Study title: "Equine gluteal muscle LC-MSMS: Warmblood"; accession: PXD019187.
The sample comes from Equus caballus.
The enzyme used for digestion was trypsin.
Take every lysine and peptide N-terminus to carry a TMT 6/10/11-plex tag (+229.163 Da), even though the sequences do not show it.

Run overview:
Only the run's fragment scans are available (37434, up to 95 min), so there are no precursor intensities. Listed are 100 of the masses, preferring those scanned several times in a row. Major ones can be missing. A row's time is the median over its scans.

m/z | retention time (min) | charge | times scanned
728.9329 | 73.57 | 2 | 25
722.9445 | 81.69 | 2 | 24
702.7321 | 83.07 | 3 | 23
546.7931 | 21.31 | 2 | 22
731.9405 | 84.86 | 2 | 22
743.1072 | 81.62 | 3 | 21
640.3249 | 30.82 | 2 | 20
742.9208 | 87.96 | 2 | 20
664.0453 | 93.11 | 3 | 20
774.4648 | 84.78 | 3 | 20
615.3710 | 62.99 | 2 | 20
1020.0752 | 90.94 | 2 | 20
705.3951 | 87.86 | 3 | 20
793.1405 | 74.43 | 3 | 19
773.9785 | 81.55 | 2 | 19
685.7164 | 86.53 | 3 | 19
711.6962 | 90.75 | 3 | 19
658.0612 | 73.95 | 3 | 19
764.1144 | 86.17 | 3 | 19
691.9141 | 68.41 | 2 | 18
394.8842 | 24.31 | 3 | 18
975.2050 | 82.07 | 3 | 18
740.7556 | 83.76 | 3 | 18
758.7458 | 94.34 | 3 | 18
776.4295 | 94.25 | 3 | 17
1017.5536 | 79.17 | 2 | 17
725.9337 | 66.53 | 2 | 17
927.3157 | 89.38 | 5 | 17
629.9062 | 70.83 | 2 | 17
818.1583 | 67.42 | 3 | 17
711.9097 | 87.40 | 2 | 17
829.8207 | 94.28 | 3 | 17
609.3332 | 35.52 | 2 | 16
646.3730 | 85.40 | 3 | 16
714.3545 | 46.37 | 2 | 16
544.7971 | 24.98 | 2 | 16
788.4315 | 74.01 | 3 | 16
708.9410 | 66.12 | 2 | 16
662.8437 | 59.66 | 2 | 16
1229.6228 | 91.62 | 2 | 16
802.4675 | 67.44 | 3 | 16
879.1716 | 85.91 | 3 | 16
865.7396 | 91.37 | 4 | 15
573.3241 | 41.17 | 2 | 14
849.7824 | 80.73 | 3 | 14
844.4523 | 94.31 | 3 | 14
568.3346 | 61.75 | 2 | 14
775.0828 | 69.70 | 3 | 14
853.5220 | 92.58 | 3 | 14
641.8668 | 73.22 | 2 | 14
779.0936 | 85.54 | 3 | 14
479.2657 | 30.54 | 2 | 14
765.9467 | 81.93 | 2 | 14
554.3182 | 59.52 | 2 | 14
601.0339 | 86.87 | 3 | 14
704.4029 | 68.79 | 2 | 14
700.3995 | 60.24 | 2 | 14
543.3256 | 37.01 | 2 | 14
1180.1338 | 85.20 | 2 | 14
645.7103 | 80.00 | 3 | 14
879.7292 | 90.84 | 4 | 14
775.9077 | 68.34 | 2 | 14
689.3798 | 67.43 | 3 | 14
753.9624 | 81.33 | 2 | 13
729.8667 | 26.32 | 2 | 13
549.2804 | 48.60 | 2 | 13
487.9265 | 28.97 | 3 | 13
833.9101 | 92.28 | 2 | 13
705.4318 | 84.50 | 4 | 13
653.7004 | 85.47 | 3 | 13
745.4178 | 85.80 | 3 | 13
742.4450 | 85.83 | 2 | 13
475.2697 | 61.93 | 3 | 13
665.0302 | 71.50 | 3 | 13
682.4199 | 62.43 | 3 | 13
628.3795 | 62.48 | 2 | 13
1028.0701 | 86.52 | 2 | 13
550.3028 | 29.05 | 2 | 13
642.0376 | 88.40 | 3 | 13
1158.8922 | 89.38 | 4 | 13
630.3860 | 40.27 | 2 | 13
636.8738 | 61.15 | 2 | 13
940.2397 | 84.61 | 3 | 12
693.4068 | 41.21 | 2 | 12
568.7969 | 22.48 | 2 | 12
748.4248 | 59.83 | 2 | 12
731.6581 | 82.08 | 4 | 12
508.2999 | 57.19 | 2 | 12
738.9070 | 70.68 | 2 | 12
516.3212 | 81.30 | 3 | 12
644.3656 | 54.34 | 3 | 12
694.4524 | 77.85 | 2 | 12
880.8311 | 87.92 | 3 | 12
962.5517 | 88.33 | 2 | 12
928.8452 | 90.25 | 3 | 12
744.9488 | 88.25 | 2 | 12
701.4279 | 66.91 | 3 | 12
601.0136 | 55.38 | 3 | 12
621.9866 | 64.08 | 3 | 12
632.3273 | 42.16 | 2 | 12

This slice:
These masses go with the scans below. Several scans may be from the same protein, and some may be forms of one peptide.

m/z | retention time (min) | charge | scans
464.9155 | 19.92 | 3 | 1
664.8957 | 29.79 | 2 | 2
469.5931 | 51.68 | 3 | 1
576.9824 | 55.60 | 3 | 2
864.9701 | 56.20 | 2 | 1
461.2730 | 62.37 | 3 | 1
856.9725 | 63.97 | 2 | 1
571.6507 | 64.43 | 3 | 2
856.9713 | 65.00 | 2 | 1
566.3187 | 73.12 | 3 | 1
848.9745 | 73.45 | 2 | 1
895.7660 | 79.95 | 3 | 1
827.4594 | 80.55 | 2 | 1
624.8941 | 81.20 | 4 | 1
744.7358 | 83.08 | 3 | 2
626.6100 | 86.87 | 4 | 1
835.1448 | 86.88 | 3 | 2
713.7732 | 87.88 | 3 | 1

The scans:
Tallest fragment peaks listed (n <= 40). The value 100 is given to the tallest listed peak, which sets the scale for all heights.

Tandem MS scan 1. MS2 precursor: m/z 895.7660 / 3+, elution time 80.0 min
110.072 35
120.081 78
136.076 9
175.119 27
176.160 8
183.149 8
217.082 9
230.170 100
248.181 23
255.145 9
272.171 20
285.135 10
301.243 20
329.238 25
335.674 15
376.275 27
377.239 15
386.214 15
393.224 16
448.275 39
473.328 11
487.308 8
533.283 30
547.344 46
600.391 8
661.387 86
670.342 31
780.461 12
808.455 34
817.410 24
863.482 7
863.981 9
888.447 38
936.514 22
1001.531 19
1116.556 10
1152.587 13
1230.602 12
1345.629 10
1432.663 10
First choice: FAVNFQTDTSDNDIAFHFNPR
Posterior probability: 99%
Explained peaks:
110.072 35 imm. H
120.081 78 imm. F
136.076 9 unassigned
175.119 27 y1
176.160 8 unassigned
183.149 8 unassigned
217.082 9 int. TD
230.170 100 intact tag
248.181 23 unassigned
255.145 9 y2-NH3
272.171 20 y2
285.135 10 int. FH
301.243 20 unassigned
329.238 25 unassigned
335.674 15 y5++
376.275 27 unassigned
377.239 15 b1
386.214 15 y3
393.224 16 unassigned
448.275 39 b2
473.328 11 unassigned
487.308 8 unassigned
533.283 30 y4
547.344 46 b3
600.391 8 unassigned
661.387 86 b4
670.342 31 y5
780.461 12 a5
808.455 34 b5
817.410 24 y6
863.482 7 unassigned
863.981 9 unassigned
888.447 38 y7
936.514 22 b6
1001.531 19 y8
1116.556 10 y9
1152.587 13 b8
1230.602 12 y10
1345.629 10 y11
1432.663 10 y12

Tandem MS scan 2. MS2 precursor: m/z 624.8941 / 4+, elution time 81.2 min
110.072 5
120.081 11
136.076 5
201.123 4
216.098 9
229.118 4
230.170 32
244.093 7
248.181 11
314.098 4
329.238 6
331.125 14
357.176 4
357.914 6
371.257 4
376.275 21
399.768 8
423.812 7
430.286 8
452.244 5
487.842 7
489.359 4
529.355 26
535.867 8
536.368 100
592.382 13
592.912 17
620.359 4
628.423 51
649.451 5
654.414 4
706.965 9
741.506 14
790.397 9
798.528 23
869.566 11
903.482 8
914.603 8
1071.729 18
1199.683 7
First choice: VTVVLGASQDIIPQLKK
Posterior probability: 99%
Explained peaks:
110.072 5 unassigned
120.081 11 unassigned
136.076 5 unassigned
201.123 4 int. TV
216.098 9 int. SQ
229.118 4 int. DI
230.170 32 intact tag
244.093 7 int. QD
248.181 11 unassigned
314.098 4 unassigned
329.238 6 b1
331.125 14 int. SQD
357.176 4 int. QDI
357.914 6 y5+++
371.257 4 unassigned
376.275 21 y1
399.768 8 unassigned
423.812 7 y3++
430.286 8 b2
452.244 5 unassigned
487.842 7 y4++
489.359 4 unassigned
529.355 26 b3
535.867 8 unassigned
536.368 100 y5++
592.382 13 unassigned
592.912 17 y6++
620.359 4 unassigned
628.423 51 b4
649.451 5 y7++
654.414 4 unassigned
706.965 9 y8++
741.506 14 b5
790.397 9 unassigned
798.528 23 b6
869.566 11 b7
903.482 8 unassigned
914.603 8 unassigned
1071.729 18 y5
1199.683 7 b10

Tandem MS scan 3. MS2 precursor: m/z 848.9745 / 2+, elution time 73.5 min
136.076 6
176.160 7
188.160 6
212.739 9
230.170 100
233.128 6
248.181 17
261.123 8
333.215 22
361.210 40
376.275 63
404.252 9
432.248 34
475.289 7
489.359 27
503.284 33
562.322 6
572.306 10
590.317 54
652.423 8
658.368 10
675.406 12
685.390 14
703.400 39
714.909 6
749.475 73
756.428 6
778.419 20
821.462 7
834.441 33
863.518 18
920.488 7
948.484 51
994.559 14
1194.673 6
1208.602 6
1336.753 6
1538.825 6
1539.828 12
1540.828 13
First choice: MAASIMNPYIK
Posterior probability: 99%
Explained peaks:
136.076 6 imm. Y
176.160 7 unassigned
188.160 6 unassigned
212.739 9 unassigned
230.170 100 intact tag
233.128 6 int. PY-CO
248.181 17 unassigned
261.123 8 int. PY
333.215 22 a1
361.210 40 b1
376.275 63 y1
404.252 9 a2
432.248 34 b2
475.289 7 a3
489.359 27 y2
503.284 33 b3
562.322 6 a4
572.306 10 b4-H2O
590.317 54 b4
652.423 8 y3
658.368 10 unassigned
675.406 12 a5
685.390 14 b5-H2O
703.400 39 b5
714.909 6 unassigned
749.475 73 y4
756.428 6 unassigned
778.419 20 unassigned
821.462 7 unassigned
834.441 33 b6
863.518 18 y5
920.488 7 a7
948.484 51 b7
994.559 14 y6
1194.673 6 y8
1208.602 6 b9
1336.753 6 y10
1538.825 6 unassigned
1539.828 12 unassigned
1540.828 13 unassigned

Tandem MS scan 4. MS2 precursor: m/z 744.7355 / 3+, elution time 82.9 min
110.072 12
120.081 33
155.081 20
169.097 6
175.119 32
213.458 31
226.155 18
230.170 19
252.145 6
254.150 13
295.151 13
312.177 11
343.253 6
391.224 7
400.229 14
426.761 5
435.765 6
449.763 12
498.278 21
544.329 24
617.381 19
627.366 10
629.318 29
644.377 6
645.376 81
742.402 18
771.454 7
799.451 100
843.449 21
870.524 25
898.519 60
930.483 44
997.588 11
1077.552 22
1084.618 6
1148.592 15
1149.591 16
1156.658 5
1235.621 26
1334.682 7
First choice: LSNTPGVVSAFSTIMSVHR
Posterior probability: 99%
Explained peaks:
110.072 12 imm. H
120.081 33 imm. F
155.081 20 int. PG
169.097 6 unassigned
175.119 32 y1
213.458 31 unassigned
226.155 18 unassigned
230.170 19 intact tag
252.145 6 unassigned
254.150 13 int. PGV
295.151 13 y2-NH3
312.177 11 y2
343.253 6 b1
391.224 7 unassigned
400.229 14 unassigned
426.761 5 unassigned
435.765 6 unassigned
449.763 12 unassigned
498.278 21 y4
544.329 24 b3
617.381 19 a4
627.366 10 b4-H2O
629.318 29 y5
644.377 6 unassigned
645.376 81 b4
742.402 18 unassigned
771.454 7 a6
799.451 100 b6
843.449 21 y7
870.524 25 a7
898.519 60 b7
930.483 44 y8
997.588 11 b8
1077.552 22 y9
1084.618 6 b9
1148.592 15 y10
1149.591 16 y10 isotope
1156.658 5 unassigned
1235.621 26 y11
1334.682 7 y12

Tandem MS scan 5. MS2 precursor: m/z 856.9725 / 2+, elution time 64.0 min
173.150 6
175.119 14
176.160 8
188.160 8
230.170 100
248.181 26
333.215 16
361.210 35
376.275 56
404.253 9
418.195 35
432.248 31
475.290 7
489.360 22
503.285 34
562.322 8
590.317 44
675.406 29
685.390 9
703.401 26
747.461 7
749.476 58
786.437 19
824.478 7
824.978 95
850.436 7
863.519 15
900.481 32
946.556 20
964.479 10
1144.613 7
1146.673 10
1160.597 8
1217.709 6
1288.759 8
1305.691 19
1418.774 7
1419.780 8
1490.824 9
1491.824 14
Relative to scan 3, this peptide measures about 16.00 Da heavier. The peaks in common include that scan's b2, b3, b4, b5, y1, y2, y4 and y5. Shifted by that mass: scan 3's b6 to 850.44, b7 to 964.48.
First choice: MAASIM(ox)NPYIK
Posterior probability: 99%
Explained peaks:
173.150 6 unassigned
175.119 14 unassigned
176.160 8 unassigned
188.160 8 unassigned
230.170 100 intact tag
248.181 26 unassigned
333.215 16 a1
361.210 35 b1
376.275 56 y1
404.253 9 a2
418.195 35 unassigned
432.248 31 b2
475.290 7 a3
489.360 22 y2
503.285 34 b3
562.322 8 y7++
590.317 44 b4
675.406 29 a5
685.390 9 b5-H2O
703.401 26 b5
747.461 7 unassigned
749.476 58 y4
786.437 19 b6-CH4SO
824.478 7 unassigned
824.978 95 p-CH4SO++
850.436 7 b6
863.519 15 y5
900.481 32 b7-CH4SO
946.556 20 y6-CH4SO
964.479 10 b7
1144.613 7 unassigned
1146.673 10 y8-CH4SO
1160.597 8 b9-CH4SO
1217.709 6 y9-CH4SO
1288.759 8 y10-CH4SO
1305.691 19 unassigned
1418.774 7 unassigned
1419.780 8 unassigned
1490.824 9 unassigned
1491.824 14 unassigned

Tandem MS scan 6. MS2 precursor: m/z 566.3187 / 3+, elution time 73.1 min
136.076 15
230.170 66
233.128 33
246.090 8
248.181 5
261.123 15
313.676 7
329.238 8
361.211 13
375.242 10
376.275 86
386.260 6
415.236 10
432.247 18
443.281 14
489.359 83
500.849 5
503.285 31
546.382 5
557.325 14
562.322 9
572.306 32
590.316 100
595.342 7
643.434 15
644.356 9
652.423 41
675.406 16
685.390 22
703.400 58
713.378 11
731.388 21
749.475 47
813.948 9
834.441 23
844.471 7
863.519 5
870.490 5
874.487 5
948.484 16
Same neutral mass as scan 3, at another charge and at about the same time. Shared peaks include that scan's b5, b6, b7, y1, y2, y3, y4 and y5.
First choice: MAASIMNPYIK
Posterior probability: 99%
Explained peaks:
136.076 15 imm. Y
230.170 66 intact tag
233.128 33 int. PY-CO
246.090 8 int. MN
248.181 5 unassigned
261.123 15 int. PY
313.676 7 unassigned
329.238 8 unassigned
361.211 13 b1
375.242 10 y4++
376.275 86 y1
386.260 6 unassigned
415.236 10 unassigned
432.247 18 b2
443.281 14 unassigned
489.359 83 y2
500.849 5 unassigned
503.285 31 b3
546.382 5 unassigned
557.325 14 unassigned
562.322 9 a4
572.306 32 b4-H2O
590.316 100 b4
595.342 7 unassigned
643.434 15 unassigned
644.356 9 unassigned
652.423 41 y3
675.406 16 a5
685.390 22 b5-H2O
703.400 58 b5
713.378 11 unassigned
731.388 21 unassigned
749.475 47 y4
813.948 9 unassigned
834.441 23 b6
844.471 7 unassigned
863.519 5 y5
870.490 5 unassigned
874.487 5 unassigned
948.484 16 b7

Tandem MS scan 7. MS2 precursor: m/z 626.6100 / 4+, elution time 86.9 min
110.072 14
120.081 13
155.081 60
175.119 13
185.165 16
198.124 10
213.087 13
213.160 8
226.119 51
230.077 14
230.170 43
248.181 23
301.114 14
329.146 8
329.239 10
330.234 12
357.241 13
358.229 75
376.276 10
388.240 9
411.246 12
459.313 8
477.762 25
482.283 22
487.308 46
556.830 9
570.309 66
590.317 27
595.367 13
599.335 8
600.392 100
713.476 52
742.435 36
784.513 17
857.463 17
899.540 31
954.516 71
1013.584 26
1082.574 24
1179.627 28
First choice: GTVLLADNVIVPGAPDFLAHVR
Posterior probability: 99%
Explained peaks:
110.072 14 imm. H
120.081 13 imm. F
155.081 60 int. PG
175.119 13 y1
185.165 16 int. VL-CO
198.124 10 unassigned
213.087 13 int. PD
213.160 8 int. VL
226.119 51 int. PGA
230.077 14 int. DN
230.170 43 intact tag
248.181 23 unassigned
301.114 14 int. ADN
329.146 8 int. DNV
329.239 10 unassigned
330.234 12 unassigned
357.241 13 unassigned
358.229 75 unassigned
376.276 10 unassigned
388.240 9 b2
411.246 12 y3
459.313 8 a3
477.762 25 y8++
482.283 22 y4
487.308 46 b3
556.830 9 unassigned
570.309 66 unassigned
590.317 27 y11++
595.367 13 y5
599.335 8 unassigned
600.392 100 b4
713.476 52 b5
742.435 36 y6
784.513 17 b6
857.463 17 y7
899.540 31 b7
954.516 71 y8
1013.584 26 b8
1082.574 24 y10
1179.627 28 y11

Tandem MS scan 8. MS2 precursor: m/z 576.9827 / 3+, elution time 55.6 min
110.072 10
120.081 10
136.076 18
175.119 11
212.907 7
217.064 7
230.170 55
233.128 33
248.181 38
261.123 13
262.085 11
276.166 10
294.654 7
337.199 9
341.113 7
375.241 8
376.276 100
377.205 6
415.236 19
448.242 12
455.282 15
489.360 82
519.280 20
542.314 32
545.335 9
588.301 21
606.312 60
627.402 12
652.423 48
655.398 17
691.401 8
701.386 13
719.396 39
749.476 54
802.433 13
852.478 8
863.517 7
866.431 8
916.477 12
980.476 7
Relative to scan 5, the neutral mass is about 16.00 Da heavier. Shared peaks include that scan's y1, y2, y4 and y5. Shifted by that mass: that scan's b1 to 377.21, b2 to 448.24, b3 to 519.28, b4 to 606.31, b5 to 719.40.
First choice: M(ox)AASIM(ox)NPYIK
Posterior probability: 99%
Explained peaks:
110.072 10 unassigned
120.081 10 unassigned
136.076 18 imm. Y
175.119 11 unassigned
212.907 7 unassigned
217.064 7 unassigned
230.170 55 intact tag
233.128 33 int. IM(ox)-CO
248.181 38 unassigned
261.123 13 int. IM(ox)
262.085 11 int. M(ox)N
276.166 10 unassigned
294.654 7 unassigned
337.199 9 unassigned
341.113 7 unassigned
375.241 8 y4++
376.276 100 y1
377.205 6 b1
415.236 19 unassigned
448.242 12 b2
455.282 15 b3-CH4SO
489.360 82 y2
519.280 20 b3
542.314 32 b4-CH4SO
545.335 9 unassigned
588.301 21 b4-H2O
606.312 60 b4
627.402 12 unassigned
652.423 48 y3
655.398 17 b5-CH4SO
691.401 8 a5
701.386 13 b5-H2O
719.396 39 b5
749.476 54 y4
802.433 13 b6-CH4SO
852.478 8 unassigned
863.517 7 y5
866.431 8 b6
916.477 12 b7-CH4SO
980.476 7 b7

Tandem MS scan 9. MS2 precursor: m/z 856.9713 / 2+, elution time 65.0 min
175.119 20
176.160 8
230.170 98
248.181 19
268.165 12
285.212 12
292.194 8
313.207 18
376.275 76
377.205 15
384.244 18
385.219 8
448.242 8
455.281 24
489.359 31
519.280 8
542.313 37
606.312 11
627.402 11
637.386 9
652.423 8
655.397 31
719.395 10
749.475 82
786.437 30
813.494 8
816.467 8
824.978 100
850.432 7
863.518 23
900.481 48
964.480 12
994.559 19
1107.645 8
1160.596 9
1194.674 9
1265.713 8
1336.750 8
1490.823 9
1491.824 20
Same precursor as scan 5. A modification may sit on another residue here, which would move the fragments between the two sites. Shared peaks include scan 5's b6, b7, y1, y2, y4 and y5.
First choice: M(ox)AASIMNPYIK
Posterior probability: 99%
Explained peaks:
175.119 20 unassigned
176.160 8 unassigned
230.170 98 intact tag
248.181 19 unassigned
268.165 12 unassigned
285.212 12 unassigned
292.194 8 unassigned
313.207 18 unassigned
376.275 76 y1
377.205 15 b1
384.244 18 b2-CH4SO
385.219 8 unassigned
448.242 8 b2
455.281 24 b3-CH4SO
489.359 31 y2
519.280 8 b3
542.313 37 b4-CH4SO
606.312 11 b4
627.402 11 unassigned
637.386 9 unassigned
652.423 8 y3
655.397 31 b5-CH4SO
719.395 10 b5
749.475 82 y4
786.437 30 b6-CH4SO
813.494 8 unassigned
816.467 8 unassigned
824.978 100 p-CH4SO++
850.432 7 b6
863.518 23 y5
900.481 48 b7-CH4SO
964.480 12 b7
994.559 19 y6
1107.645 8 y7
1160.596 9 b9-CH4SO
1194.674 9 y8
1265.713 8 y9
1336.750 8 y10
1490.823 9 unassigned
1491.824 20 unassigned

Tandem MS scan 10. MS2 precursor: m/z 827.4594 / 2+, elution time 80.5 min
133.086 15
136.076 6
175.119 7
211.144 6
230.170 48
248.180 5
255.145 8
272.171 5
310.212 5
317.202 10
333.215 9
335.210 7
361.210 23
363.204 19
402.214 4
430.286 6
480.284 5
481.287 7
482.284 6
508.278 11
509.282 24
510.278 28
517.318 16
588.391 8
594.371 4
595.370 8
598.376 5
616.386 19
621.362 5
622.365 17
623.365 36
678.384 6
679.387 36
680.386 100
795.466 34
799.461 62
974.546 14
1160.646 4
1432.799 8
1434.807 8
First choice: SLSVPIYM(ox)VFPR
Posterior probability: 90%
Explained peaks:
133.086 15 unassigned
136.076 6 imm. Y
175.119 7 y1
211.144 6 unassigned
230.170 48 intact tag
248.180 5 unassigned
255.145 8 y2-NH3
272.171 5 y2
310.212 5 unassigned
317.202 10 b1
333.215 9 unassigned
335.210 7 unassigned
361.210 23 unassigned
363.204 19 unassigned
402.214 4 y3-NH3
430.286 6 b2
480.284 5 unassigned
481.287 7 unassigned
482.284 6 unassigned
508.278 11 unassigned
509.282 24 unassigned
510.278 28 unassigned
517.318 16 b3
588.391 8 a4
594.371 4 unassigned
595.370 8 unassigned
598.376 5 b4-H2O
616.386 19 b4
621.362 5 unassigned
622.365 17 unassigned
623.365 36 unassigned
678.384 6 unassigned
679.387 36 unassigned
680.386 100 unassigned
795.466 34 p-CH4SO++
799.461 62 unassigned
974.546 14 y8-CH4SO
1160.646 4 y10-CH4SO
1432.799 8 unassigned
1434.807 8 unassigned

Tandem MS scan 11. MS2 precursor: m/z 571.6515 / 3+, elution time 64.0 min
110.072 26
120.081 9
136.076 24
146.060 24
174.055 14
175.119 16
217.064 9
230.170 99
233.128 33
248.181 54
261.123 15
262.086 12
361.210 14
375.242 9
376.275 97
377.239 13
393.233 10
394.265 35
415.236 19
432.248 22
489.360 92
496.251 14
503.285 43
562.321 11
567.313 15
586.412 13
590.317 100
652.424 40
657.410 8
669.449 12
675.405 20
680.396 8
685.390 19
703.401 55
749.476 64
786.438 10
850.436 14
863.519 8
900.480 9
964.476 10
Same neutral mass as scan 5, in a different charge state and at about the same time. Shared peaks include that scan's b5, b6, b7, y1, y2, y4, y5 and y7++.
First choice: MAASIM(ox)NPYIK
Posterior probability: 99%
Explained peaks:
110.072 26 unassigned
120.081 9 unassigned
136.076 24 imm. Y
146.060 24 unassigned
174.055 14 unassigned
175.119 16 unassigned
217.064 9 unassigned
230.170 99 intact tag
233.128 33 int. IM(ox)-CO
248.181 54 unassigned
261.123 15 int. IM(ox)
262.086 12 int. M(ox)N
361.210 14 b1
375.242 9 y4++
376.275 97 y1
377.239 13 unassigned
393.233 10 unassigned
394.265 35 unassigned
415.236 19 unassigned
432.248 22 b2
489.360 92 y2
496.251 14 unassigned
503.285 43 b3
562.321 11 y7++
567.313 15 unassigned
586.412 13 unassigned
590.317 100 b4
652.424 40 y3
657.410 8 unassigned
669.449 12 unassigned
675.405 20 a5
680.396 8 unassigned
685.390 19 b5-H2O
703.401 55 b5
749.476 64 y4
786.438 10 b6-CH4SO
850.436 14 b6
863.519 8 y5
900.480 9 b7-CH4SO
964.476 10 b7

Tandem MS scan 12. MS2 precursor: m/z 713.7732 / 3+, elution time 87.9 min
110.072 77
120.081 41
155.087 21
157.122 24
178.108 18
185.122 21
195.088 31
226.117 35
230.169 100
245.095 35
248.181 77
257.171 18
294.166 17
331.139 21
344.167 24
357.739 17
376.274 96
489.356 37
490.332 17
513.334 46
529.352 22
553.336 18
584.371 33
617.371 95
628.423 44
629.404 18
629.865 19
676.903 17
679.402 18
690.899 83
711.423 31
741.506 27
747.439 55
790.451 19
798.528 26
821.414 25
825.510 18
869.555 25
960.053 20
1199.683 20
Against scan 2, the neutral mass is about 357.25 Da lighter. Shared peaks include scan 2's b3, b4, b5, b6, b10 and y1. Moved by the same mass, divided by the ion's charge: scan 2's y5++ to 357.74 (y4++ here).
First choice: VTVVLGASQDIIPQLK
Posterior probability: 99%
Explained peaks:
110.072 77 unassigned
120.081 41 unassigned
155.087 21 unassigned
157.122 24 unassigned
178.108 18 unassigned
185.122 21 unassigned
195.088 31 unassigned
226.117 35 unassigned
230.169 100 intact tag
245.095 35 unassigned
248.181 77 unassigned
257.171 18 unassigned
294.166 17 unassigned
331.139 21 unassigned
344.167 24 unassigned
357.739 17 y4++
376.274 96 y1
489.356 37 y2
490.332 17 unassigned
513.334 46 unassigned
529.352 22 b3
553.336 18 unassigned
584.371 33 unassigned
617.371 95 unassigned
628.423 44 b4
629.404 18 unassigned
629.865 19 unassigned
676.903 17 unassigned
679.402 18 unassigned
690.899 83 y11-H2O++
711.423 31 unassigned
741.506 27 b5
747.439 55 unassigned
790.451 19 unassigned
798.528 26 b6
821.414 25 unassigned
825.510 18 unassigned
869.555 25 unassigned
960.053 20 unassigned
1199.683 20 b10

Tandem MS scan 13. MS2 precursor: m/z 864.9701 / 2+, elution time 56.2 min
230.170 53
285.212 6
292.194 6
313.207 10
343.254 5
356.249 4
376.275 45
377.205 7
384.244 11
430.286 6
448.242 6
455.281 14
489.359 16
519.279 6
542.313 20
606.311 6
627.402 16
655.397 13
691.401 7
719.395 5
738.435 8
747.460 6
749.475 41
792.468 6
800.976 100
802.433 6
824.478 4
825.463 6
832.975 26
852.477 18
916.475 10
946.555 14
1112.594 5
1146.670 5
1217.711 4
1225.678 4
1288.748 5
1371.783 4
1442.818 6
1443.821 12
The same neutral mass as scan 8, at another charge. Recurring here: that scan's b1, b2, b3, b4, b5, y1, y2 and y4.
First choice: M(ox)AASIM(ox)NPYIK
Posterior probability: 99%
Explained peaks:
230.170 53 intact tag
285.212 6 unassigned
292.194 6 unassigned
313.207 10 unassigned
343.254 5 unassigned
356.249 4 unassigned
376.275 45 y1
377.205 7 b1
384.244 11 b2-CH4SO
430.286 6 unassigned
448.242 6 b2
455.281 14 b3-CH4SO
489.359 16 y2
519.279 6 b3
542.313 20 b4-CH4SO
606.311 6 b4
627.402 16 unassigned
655.397 13 b5-CH4SO
691.401 7 a5
719.395 5 b5
738.435 8 unassigned
747.460 6 unassigned
749.475 41 y4
792.468 6 unassigned
800.976 100 unassigned
802.433 6 b6-CH4SO
824.478 4 unassigned
825.463 6 unassigned
832.975 26 p-CH4SO++
852.477 18 unassigned
916.475 10 b7-CH4SO
946.555 14 y6-CH4SO
1112.594 5 unassigned
1146.670 5 y8-CH4SO
1217.711 4 y9-CH4SO
1225.678 4 unassigned
1288.748 5 y10-CH4SO
1371.783 4 unassigned
1442.818 6 unassigned
1443.821 12 unassigned

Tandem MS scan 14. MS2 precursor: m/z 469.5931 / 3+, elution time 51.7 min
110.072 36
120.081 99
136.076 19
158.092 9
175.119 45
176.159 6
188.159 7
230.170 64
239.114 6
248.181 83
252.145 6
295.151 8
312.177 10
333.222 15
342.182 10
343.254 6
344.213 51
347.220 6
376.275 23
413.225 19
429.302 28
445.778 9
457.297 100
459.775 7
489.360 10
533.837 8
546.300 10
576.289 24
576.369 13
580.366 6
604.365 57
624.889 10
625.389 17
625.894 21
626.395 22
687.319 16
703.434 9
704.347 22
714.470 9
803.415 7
First choice: NLFVQYTHR
Posterior probability: 99%
Explained peaks:
110.072 36 imm. H
120.081 99 imm. F
136.076 19 imm. Y
158.092 9 y1-NH3
175.119 45 y1
176.159 6 unassigned
188.159 7 unassigned
230.170 64 intact tag
239.114 6 int. TH
248.181 83 unassigned
252.145 6 unassigned
295.151 8 y2-NH3
312.177 10 y2
333.222 15 unassigned
342.182 10 unassigned
343.254 6 unassigned
344.213 51 b1
347.220 6 unassigned
376.275 23 unassigned
413.225 19 y3
429.302 28 a2
445.778 9 unassigned
457.297 100 b2
459.775 7 unassigned
489.360 10 unassigned
533.837 8 unassigned
546.300 10 unassigned
576.289 24 y4
576.369 13 a3
580.366 6 unassigned
604.365 57 b3
624.889 10 unassigned
625.389 17 unassigned
625.894 21 unassigned
626.395 22 unassigned
687.319 16 y5-NH3
703.434 9 b4
704.347 22 y5
714.470 9 unassigned
803.415 7 y6

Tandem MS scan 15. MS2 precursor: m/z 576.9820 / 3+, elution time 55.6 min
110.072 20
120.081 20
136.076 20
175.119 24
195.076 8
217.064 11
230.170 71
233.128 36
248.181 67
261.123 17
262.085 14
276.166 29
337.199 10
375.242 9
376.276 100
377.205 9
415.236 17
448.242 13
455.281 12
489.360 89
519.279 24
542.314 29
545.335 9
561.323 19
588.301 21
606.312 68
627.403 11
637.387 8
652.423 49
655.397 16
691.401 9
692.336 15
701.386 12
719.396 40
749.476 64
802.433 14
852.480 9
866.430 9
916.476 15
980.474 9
Same neutral mass as scan 13, at another charge. The peaks in common include that scan's b1, b2, b3, b4, b5, y1, y2 and y4.
First choice: M(ox)AASIM(ox)NPYIK
Posterior probability: 99%
Explained peaks:
110.072 20 unassigned
120.081 20 unassigned
136.076 20 imm. Y
175.119 24 unassigned
195.076 8 unassigned
217.064 11 unassigned
230.170 71 intact tag
233.128 36 int. IM(ox)-CO
248.181 67 unassigned
261.123 17 int. IM(ox)
262.085 14 int. M(ox)N
276.166 29 unassigned
337.199 10 unassigned
375.242 9 y4++
376.276 100 y1
377.205 9 b1
415.236 17 unassigned
448.242 13 b2
455.281 12 b3-CH4SO
489.360 89 y2
519.279 24 b3
542.314 29 b4-CH4SO
545.335 9 unassigned
561.323 19 unassigned
588.301 21 b4-H2O
606.312 68 b4
627.403 11 unassigned
637.387 8 unassigned
652.423 49 y3
655.397 16 b5-CH4SO
691.401 9 a5
692.336 15 unassigned
701.386 12 b5-H2O
719.396 40 b5
749.476 64 y4
802.433 14 b6-CH4SO
852.480 9 unassigned
866.430 9 b6
916.476 15 b7-CH4SO
980.474 9 b7

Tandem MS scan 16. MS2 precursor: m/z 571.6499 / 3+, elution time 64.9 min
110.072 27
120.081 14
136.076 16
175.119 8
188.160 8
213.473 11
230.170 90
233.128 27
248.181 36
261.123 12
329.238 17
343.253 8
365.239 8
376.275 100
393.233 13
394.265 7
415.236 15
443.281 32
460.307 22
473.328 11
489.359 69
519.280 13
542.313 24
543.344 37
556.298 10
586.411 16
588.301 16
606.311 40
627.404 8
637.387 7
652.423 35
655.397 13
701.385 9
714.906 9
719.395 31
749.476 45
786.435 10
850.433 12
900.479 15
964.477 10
Same neutral mass as scan 9, at another charge and at about the same time. Shared peaks include that scan's b4, b5, b6, b7, y1, y2, y3 and y4.
First choice: M(ox)AASIMNPYIK
Posterior probability: 99%
Explained peaks:
110.072 27 unassigned
120.081 14 unassigned
136.076 16 imm. Y
175.119 8 unassigned
188.160 8 unassigned
213.473 11 unassigned
230.170 90 intact tag
233.128 27 int. PY-CO
248.181 36 unassigned
261.123 12 int. PY
329.238 17 unassigned
343.253 8 unassigned
365.239 8 unassigned
376.275 100 y1
393.233 13 unassigned
394.265 7 unassigned
415.236 15 unassigned
443.281 32 unassigned
460.307 22 unassigned
473.328 11 unassigned
489.359 69 y2
519.280 13 b3
542.313 24 b4-CH4SO
543.344 37 unassigned
556.298 10 unassigned
586.411 16 unassigned
588.301 16 b4-H2O
606.311 40 b4
627.404 8 unassigned
637.387 7 unassigned
652.423 35 y3
655.397 13 b5-CH4SO
701.385 9 b5-H2O
714.906 9 unassigned
719.395 31 b5
749.476 45 y4
786.435 10 b6-CH4SO
850.433 12 b6
900.479 15 b7-CH4SO
964.477 10 b7

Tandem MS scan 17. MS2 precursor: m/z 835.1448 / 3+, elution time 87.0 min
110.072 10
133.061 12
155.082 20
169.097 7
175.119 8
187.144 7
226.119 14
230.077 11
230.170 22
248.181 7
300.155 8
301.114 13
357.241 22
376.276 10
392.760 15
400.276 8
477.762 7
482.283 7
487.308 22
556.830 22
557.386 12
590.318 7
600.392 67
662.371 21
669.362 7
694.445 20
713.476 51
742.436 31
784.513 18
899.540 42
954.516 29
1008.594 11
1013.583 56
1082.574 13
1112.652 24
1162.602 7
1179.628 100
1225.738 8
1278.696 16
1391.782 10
Same neutral mass as scan 7, in a different charge state and at about the same time. The peaks in common include scan 7's y1, y4, y6, y8, y8++, y10, y11 and y11++.
First choice: GTVLLADNVIVPGAPDFLAHVR
Posterior probability: 99%
Explained peaks:
110.072 10 imm. H
133.061 12 unassigned
155.082 20 int. PG
169.097 7 int. AP
175.119 8 y1
187.144 7 unassigned
226.119 14 int. PGA
230.077 11 int. DN
230.170 22 intact tag
248.181 7 unassigned
300.155 8 int. LAD
301.114 13 int. ADN
357.241 22 unassigned
376.276 10 unassigned
392.760 15 unassigned
400.276 8 unassigned
477.762 7 y8++
482.283 7 y4
487.308 22 b3
556.830 22 unassigned
557.386 12 unassigned
590.318 7 y11++
600.392 67 b4
662.371 21 unassigned
669.362 7 unassigned
694.445 20 unassigned
713.476 51 b5
742.436 31 y6
784.513 18 b6
899.540 42 b7
954.516 29 y8
1008.594 11 unassigned
1013.583 56 b8
1082.574 13 y10
1112.652 24 b9
1162.602 7 y11-NH3
1179.628 100 y11
1225.738 8 b10
1278.696 16 y12
1391.782 10 y13

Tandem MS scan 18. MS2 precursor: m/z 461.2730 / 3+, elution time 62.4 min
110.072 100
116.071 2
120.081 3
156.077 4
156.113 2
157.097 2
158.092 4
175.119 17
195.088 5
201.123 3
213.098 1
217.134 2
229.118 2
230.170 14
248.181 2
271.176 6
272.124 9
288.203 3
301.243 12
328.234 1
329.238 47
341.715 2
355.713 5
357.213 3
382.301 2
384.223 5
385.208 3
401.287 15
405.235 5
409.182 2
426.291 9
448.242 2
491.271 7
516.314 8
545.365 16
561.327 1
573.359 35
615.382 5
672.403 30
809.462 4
First choice: VPFHGVDILR
Posterior probability: 99%
Explained peaks:
110.072 100 imm. H
116.071 2 unassigned
120.081 3 imm. F
156.077 4 unassigned
156.113 2 unassigned
157.097 2 int. GV
158.092 4 y1-NH3
175.119 17 y1
195.088 5 int. HG
201.123 3 int. DI-CO
213.098 1 unassigned
217.134 2 unassigned
229.118 2 int. DI
230.170 14 intact tag
248.181 2 unassigned
271.176 6 y2-NH3
272.124 9 int. GVD
288.203 3 y2
301.243 12 a1
328.234 1 unassigned
329.238 47 b1
341.715 2 unassigned
355.713 5 b4++
357.213 3 unassigned
382.301 2 unassigned
384.223 5 b5++
385.208 3 int. GVDI
401.287 15 y3
405.235 5 y7++
409.182 2 int. HGVD
426.291 9 b2
448.242 2 unassigned
491.271 7 b7++
516.314 8 y4
545.365 16 a3
561.327 1 unassigned
573.359 35 b3
615.382 5 y5
672.403 30 y6
809.462 4 y7

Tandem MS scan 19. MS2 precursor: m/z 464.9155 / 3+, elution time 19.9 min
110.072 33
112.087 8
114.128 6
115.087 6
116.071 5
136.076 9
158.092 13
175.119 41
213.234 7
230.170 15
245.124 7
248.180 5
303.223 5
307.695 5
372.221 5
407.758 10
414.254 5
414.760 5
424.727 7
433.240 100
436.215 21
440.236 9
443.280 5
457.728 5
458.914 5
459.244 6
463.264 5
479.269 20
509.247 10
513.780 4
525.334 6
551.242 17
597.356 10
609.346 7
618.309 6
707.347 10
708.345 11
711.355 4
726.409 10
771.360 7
First choice: RGVSGGVDSSSR
Posterior probability: 99%
Explained peaks:
110.072 33 unassigned
112.087 8 imm. R-NH3
114.128 6 unassigned
115.087 6 unassigned
116.071 5 unassigned
136.076 9 unassigned
158.092 13 y1-NH3
175.119 41 y1
213.234 7 unassigned
230.170 15 intact tag
245.124 7 y2-NH3
248.180 5 unassigned
303.223 5 unassigned
307.695 5 unassigned
372.221 5 b6++
407.758 10 unassigned
414.254 5 unassigned
414.760 5 unassigned
424.727 7 unassigned
433.240 100 unassigned
436.215 21 y4
440.236 9 unassigned
443.280 5 unassigned
457.728 5 unassigned
458.914 5 p-H2O+++
459.244 6 p-NH3+++
463.264 5 unassigned
479.269 20 b8++
509.247 10 unassigned
513.780 4 b9-H2O++
525.334 6 b3-NH3
551.242 17 y5
597.356 10 unassigned
609.346 7 unassigned
618.309 6 unassigned
707.347 10 unassigned
708.345 11 unassigned
711.355 4 unassigned
726.409 10 b6-NH3
771.360 7 unassigned

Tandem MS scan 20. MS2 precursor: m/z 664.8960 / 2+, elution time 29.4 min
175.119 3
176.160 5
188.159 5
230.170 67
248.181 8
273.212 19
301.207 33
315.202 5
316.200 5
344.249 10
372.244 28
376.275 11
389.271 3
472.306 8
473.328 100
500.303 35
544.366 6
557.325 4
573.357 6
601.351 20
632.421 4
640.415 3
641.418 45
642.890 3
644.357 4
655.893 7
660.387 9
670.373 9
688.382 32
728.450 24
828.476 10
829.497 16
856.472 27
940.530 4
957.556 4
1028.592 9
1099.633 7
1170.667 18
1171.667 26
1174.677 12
First choice: AADLQGAPK
Posterior probability: 99%
Explained peaks:
175.119 3 unassigned
176.160 5 unassigned
188.159 5 unassigned
230.170 67 intact tag
248.181 8 unassigned
273.212 19 a1
301.207 33 b1
315.202 5 unassigned
316.200 5 unassigned
344.249 10 a2
372.244 28 b2
376.275 11 y1
389.271 3 unassigned
472.306 8 unassigned
473.328 100 y2
500.303 35 unassigned
544.366 6 y3
557.325 4 unassigned
573.357 6 unassigned
601.351 20 unassigned
632.421 4 unassigned
640.415 3 unassigned
641.418 45 unassigned
642.890 3 unassigned
644.357 4 unassigned
655.893 7 p-H2O++
660.387 9 unassigned
670.373 9 unassigned
688.382 32 unassigned
728.450 24 unassigned
828.476 10 a7
829.497 16 unassigned
856.472 27 b7
940.530 4 y7-NH3
957.556 4 y7
1028.592 9 y8
1099.633 7 unassigned
1170.667 18 unassigned
1171.667 26 unassigned
1174.677 12 unassigned

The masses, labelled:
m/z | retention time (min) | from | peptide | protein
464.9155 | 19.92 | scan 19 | RGVSGGVDSSSR | TACC2
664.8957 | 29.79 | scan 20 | AADLQGAPK | TACC2
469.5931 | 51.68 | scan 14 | NLFVQYTHR | Galectin (F6VZR0)
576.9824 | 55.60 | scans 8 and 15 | M(ox)AASIM(ox)NPYIK | ATP5PO
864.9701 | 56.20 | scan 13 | M(ox)AASIM(ox)NPYIK | ATP5PO
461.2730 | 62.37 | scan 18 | VPFHGVDILR | Galectin (F6VZR0)
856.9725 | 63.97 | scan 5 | MAASIM(ox)NPYIK | ATP5PO
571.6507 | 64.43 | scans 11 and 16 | MAASIM(ox)NPYIK | ATP5PO
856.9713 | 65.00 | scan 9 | M(ox)AASIMNPYIK | ATP5PO
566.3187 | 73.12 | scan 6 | MAASIMNPYIK | ATP5PO
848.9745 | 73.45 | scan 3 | MAASIMNPYIK | ATP5PO
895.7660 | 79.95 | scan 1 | FAVNFQTDTSDNDIAFHFNPR | Galectin (F6VZR0)
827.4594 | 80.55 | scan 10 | SLSVPIYM(ox)VFPR | VPS26C
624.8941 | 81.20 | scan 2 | VTVVLGASQDIIPQLKK | COMT
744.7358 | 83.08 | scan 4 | LSNTPGVVSAFSTIMSVHR | ATP5PO
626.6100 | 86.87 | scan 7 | GTVLLADNVIVPGAPDFLAHVR | COMT
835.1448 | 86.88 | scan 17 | GTVLLADNVIVPGAPDFLAHVR | COMT
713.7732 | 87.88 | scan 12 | VTVVLGASQDIIPQLK | COMT

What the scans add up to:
- Scans 1, 14 and 18: 3 peptides of Galectin (F6VZR0). These scans cover residues 47-67 and 119-137 of its 361 residues.
- Scans 2, 7, 12 and 17: 3 peptides of Catechol O-methyltransferase (COMT, Q5H879). These scans cover residues 159-175 and 210-231 of its 269 residues.
- Scans 3, 4, 5, 6, 8, 9, 11, 13, 15 and 16: 2 peptides of ATP synthase peripheral stalk subunit OSCP, mitochondrial (ATP5PO, A0A9L0SXV8). These scans cover residues 88-98 and 132-150 of its 227 residues.
- Scans 19 and 20: 2 peptides of Transforming acidic coiled-coil containing protein 2 (TACC2, A0A3Q2HTI7). These scans cover residues 1414-1425 and 1609-1617 of its 2992 residues.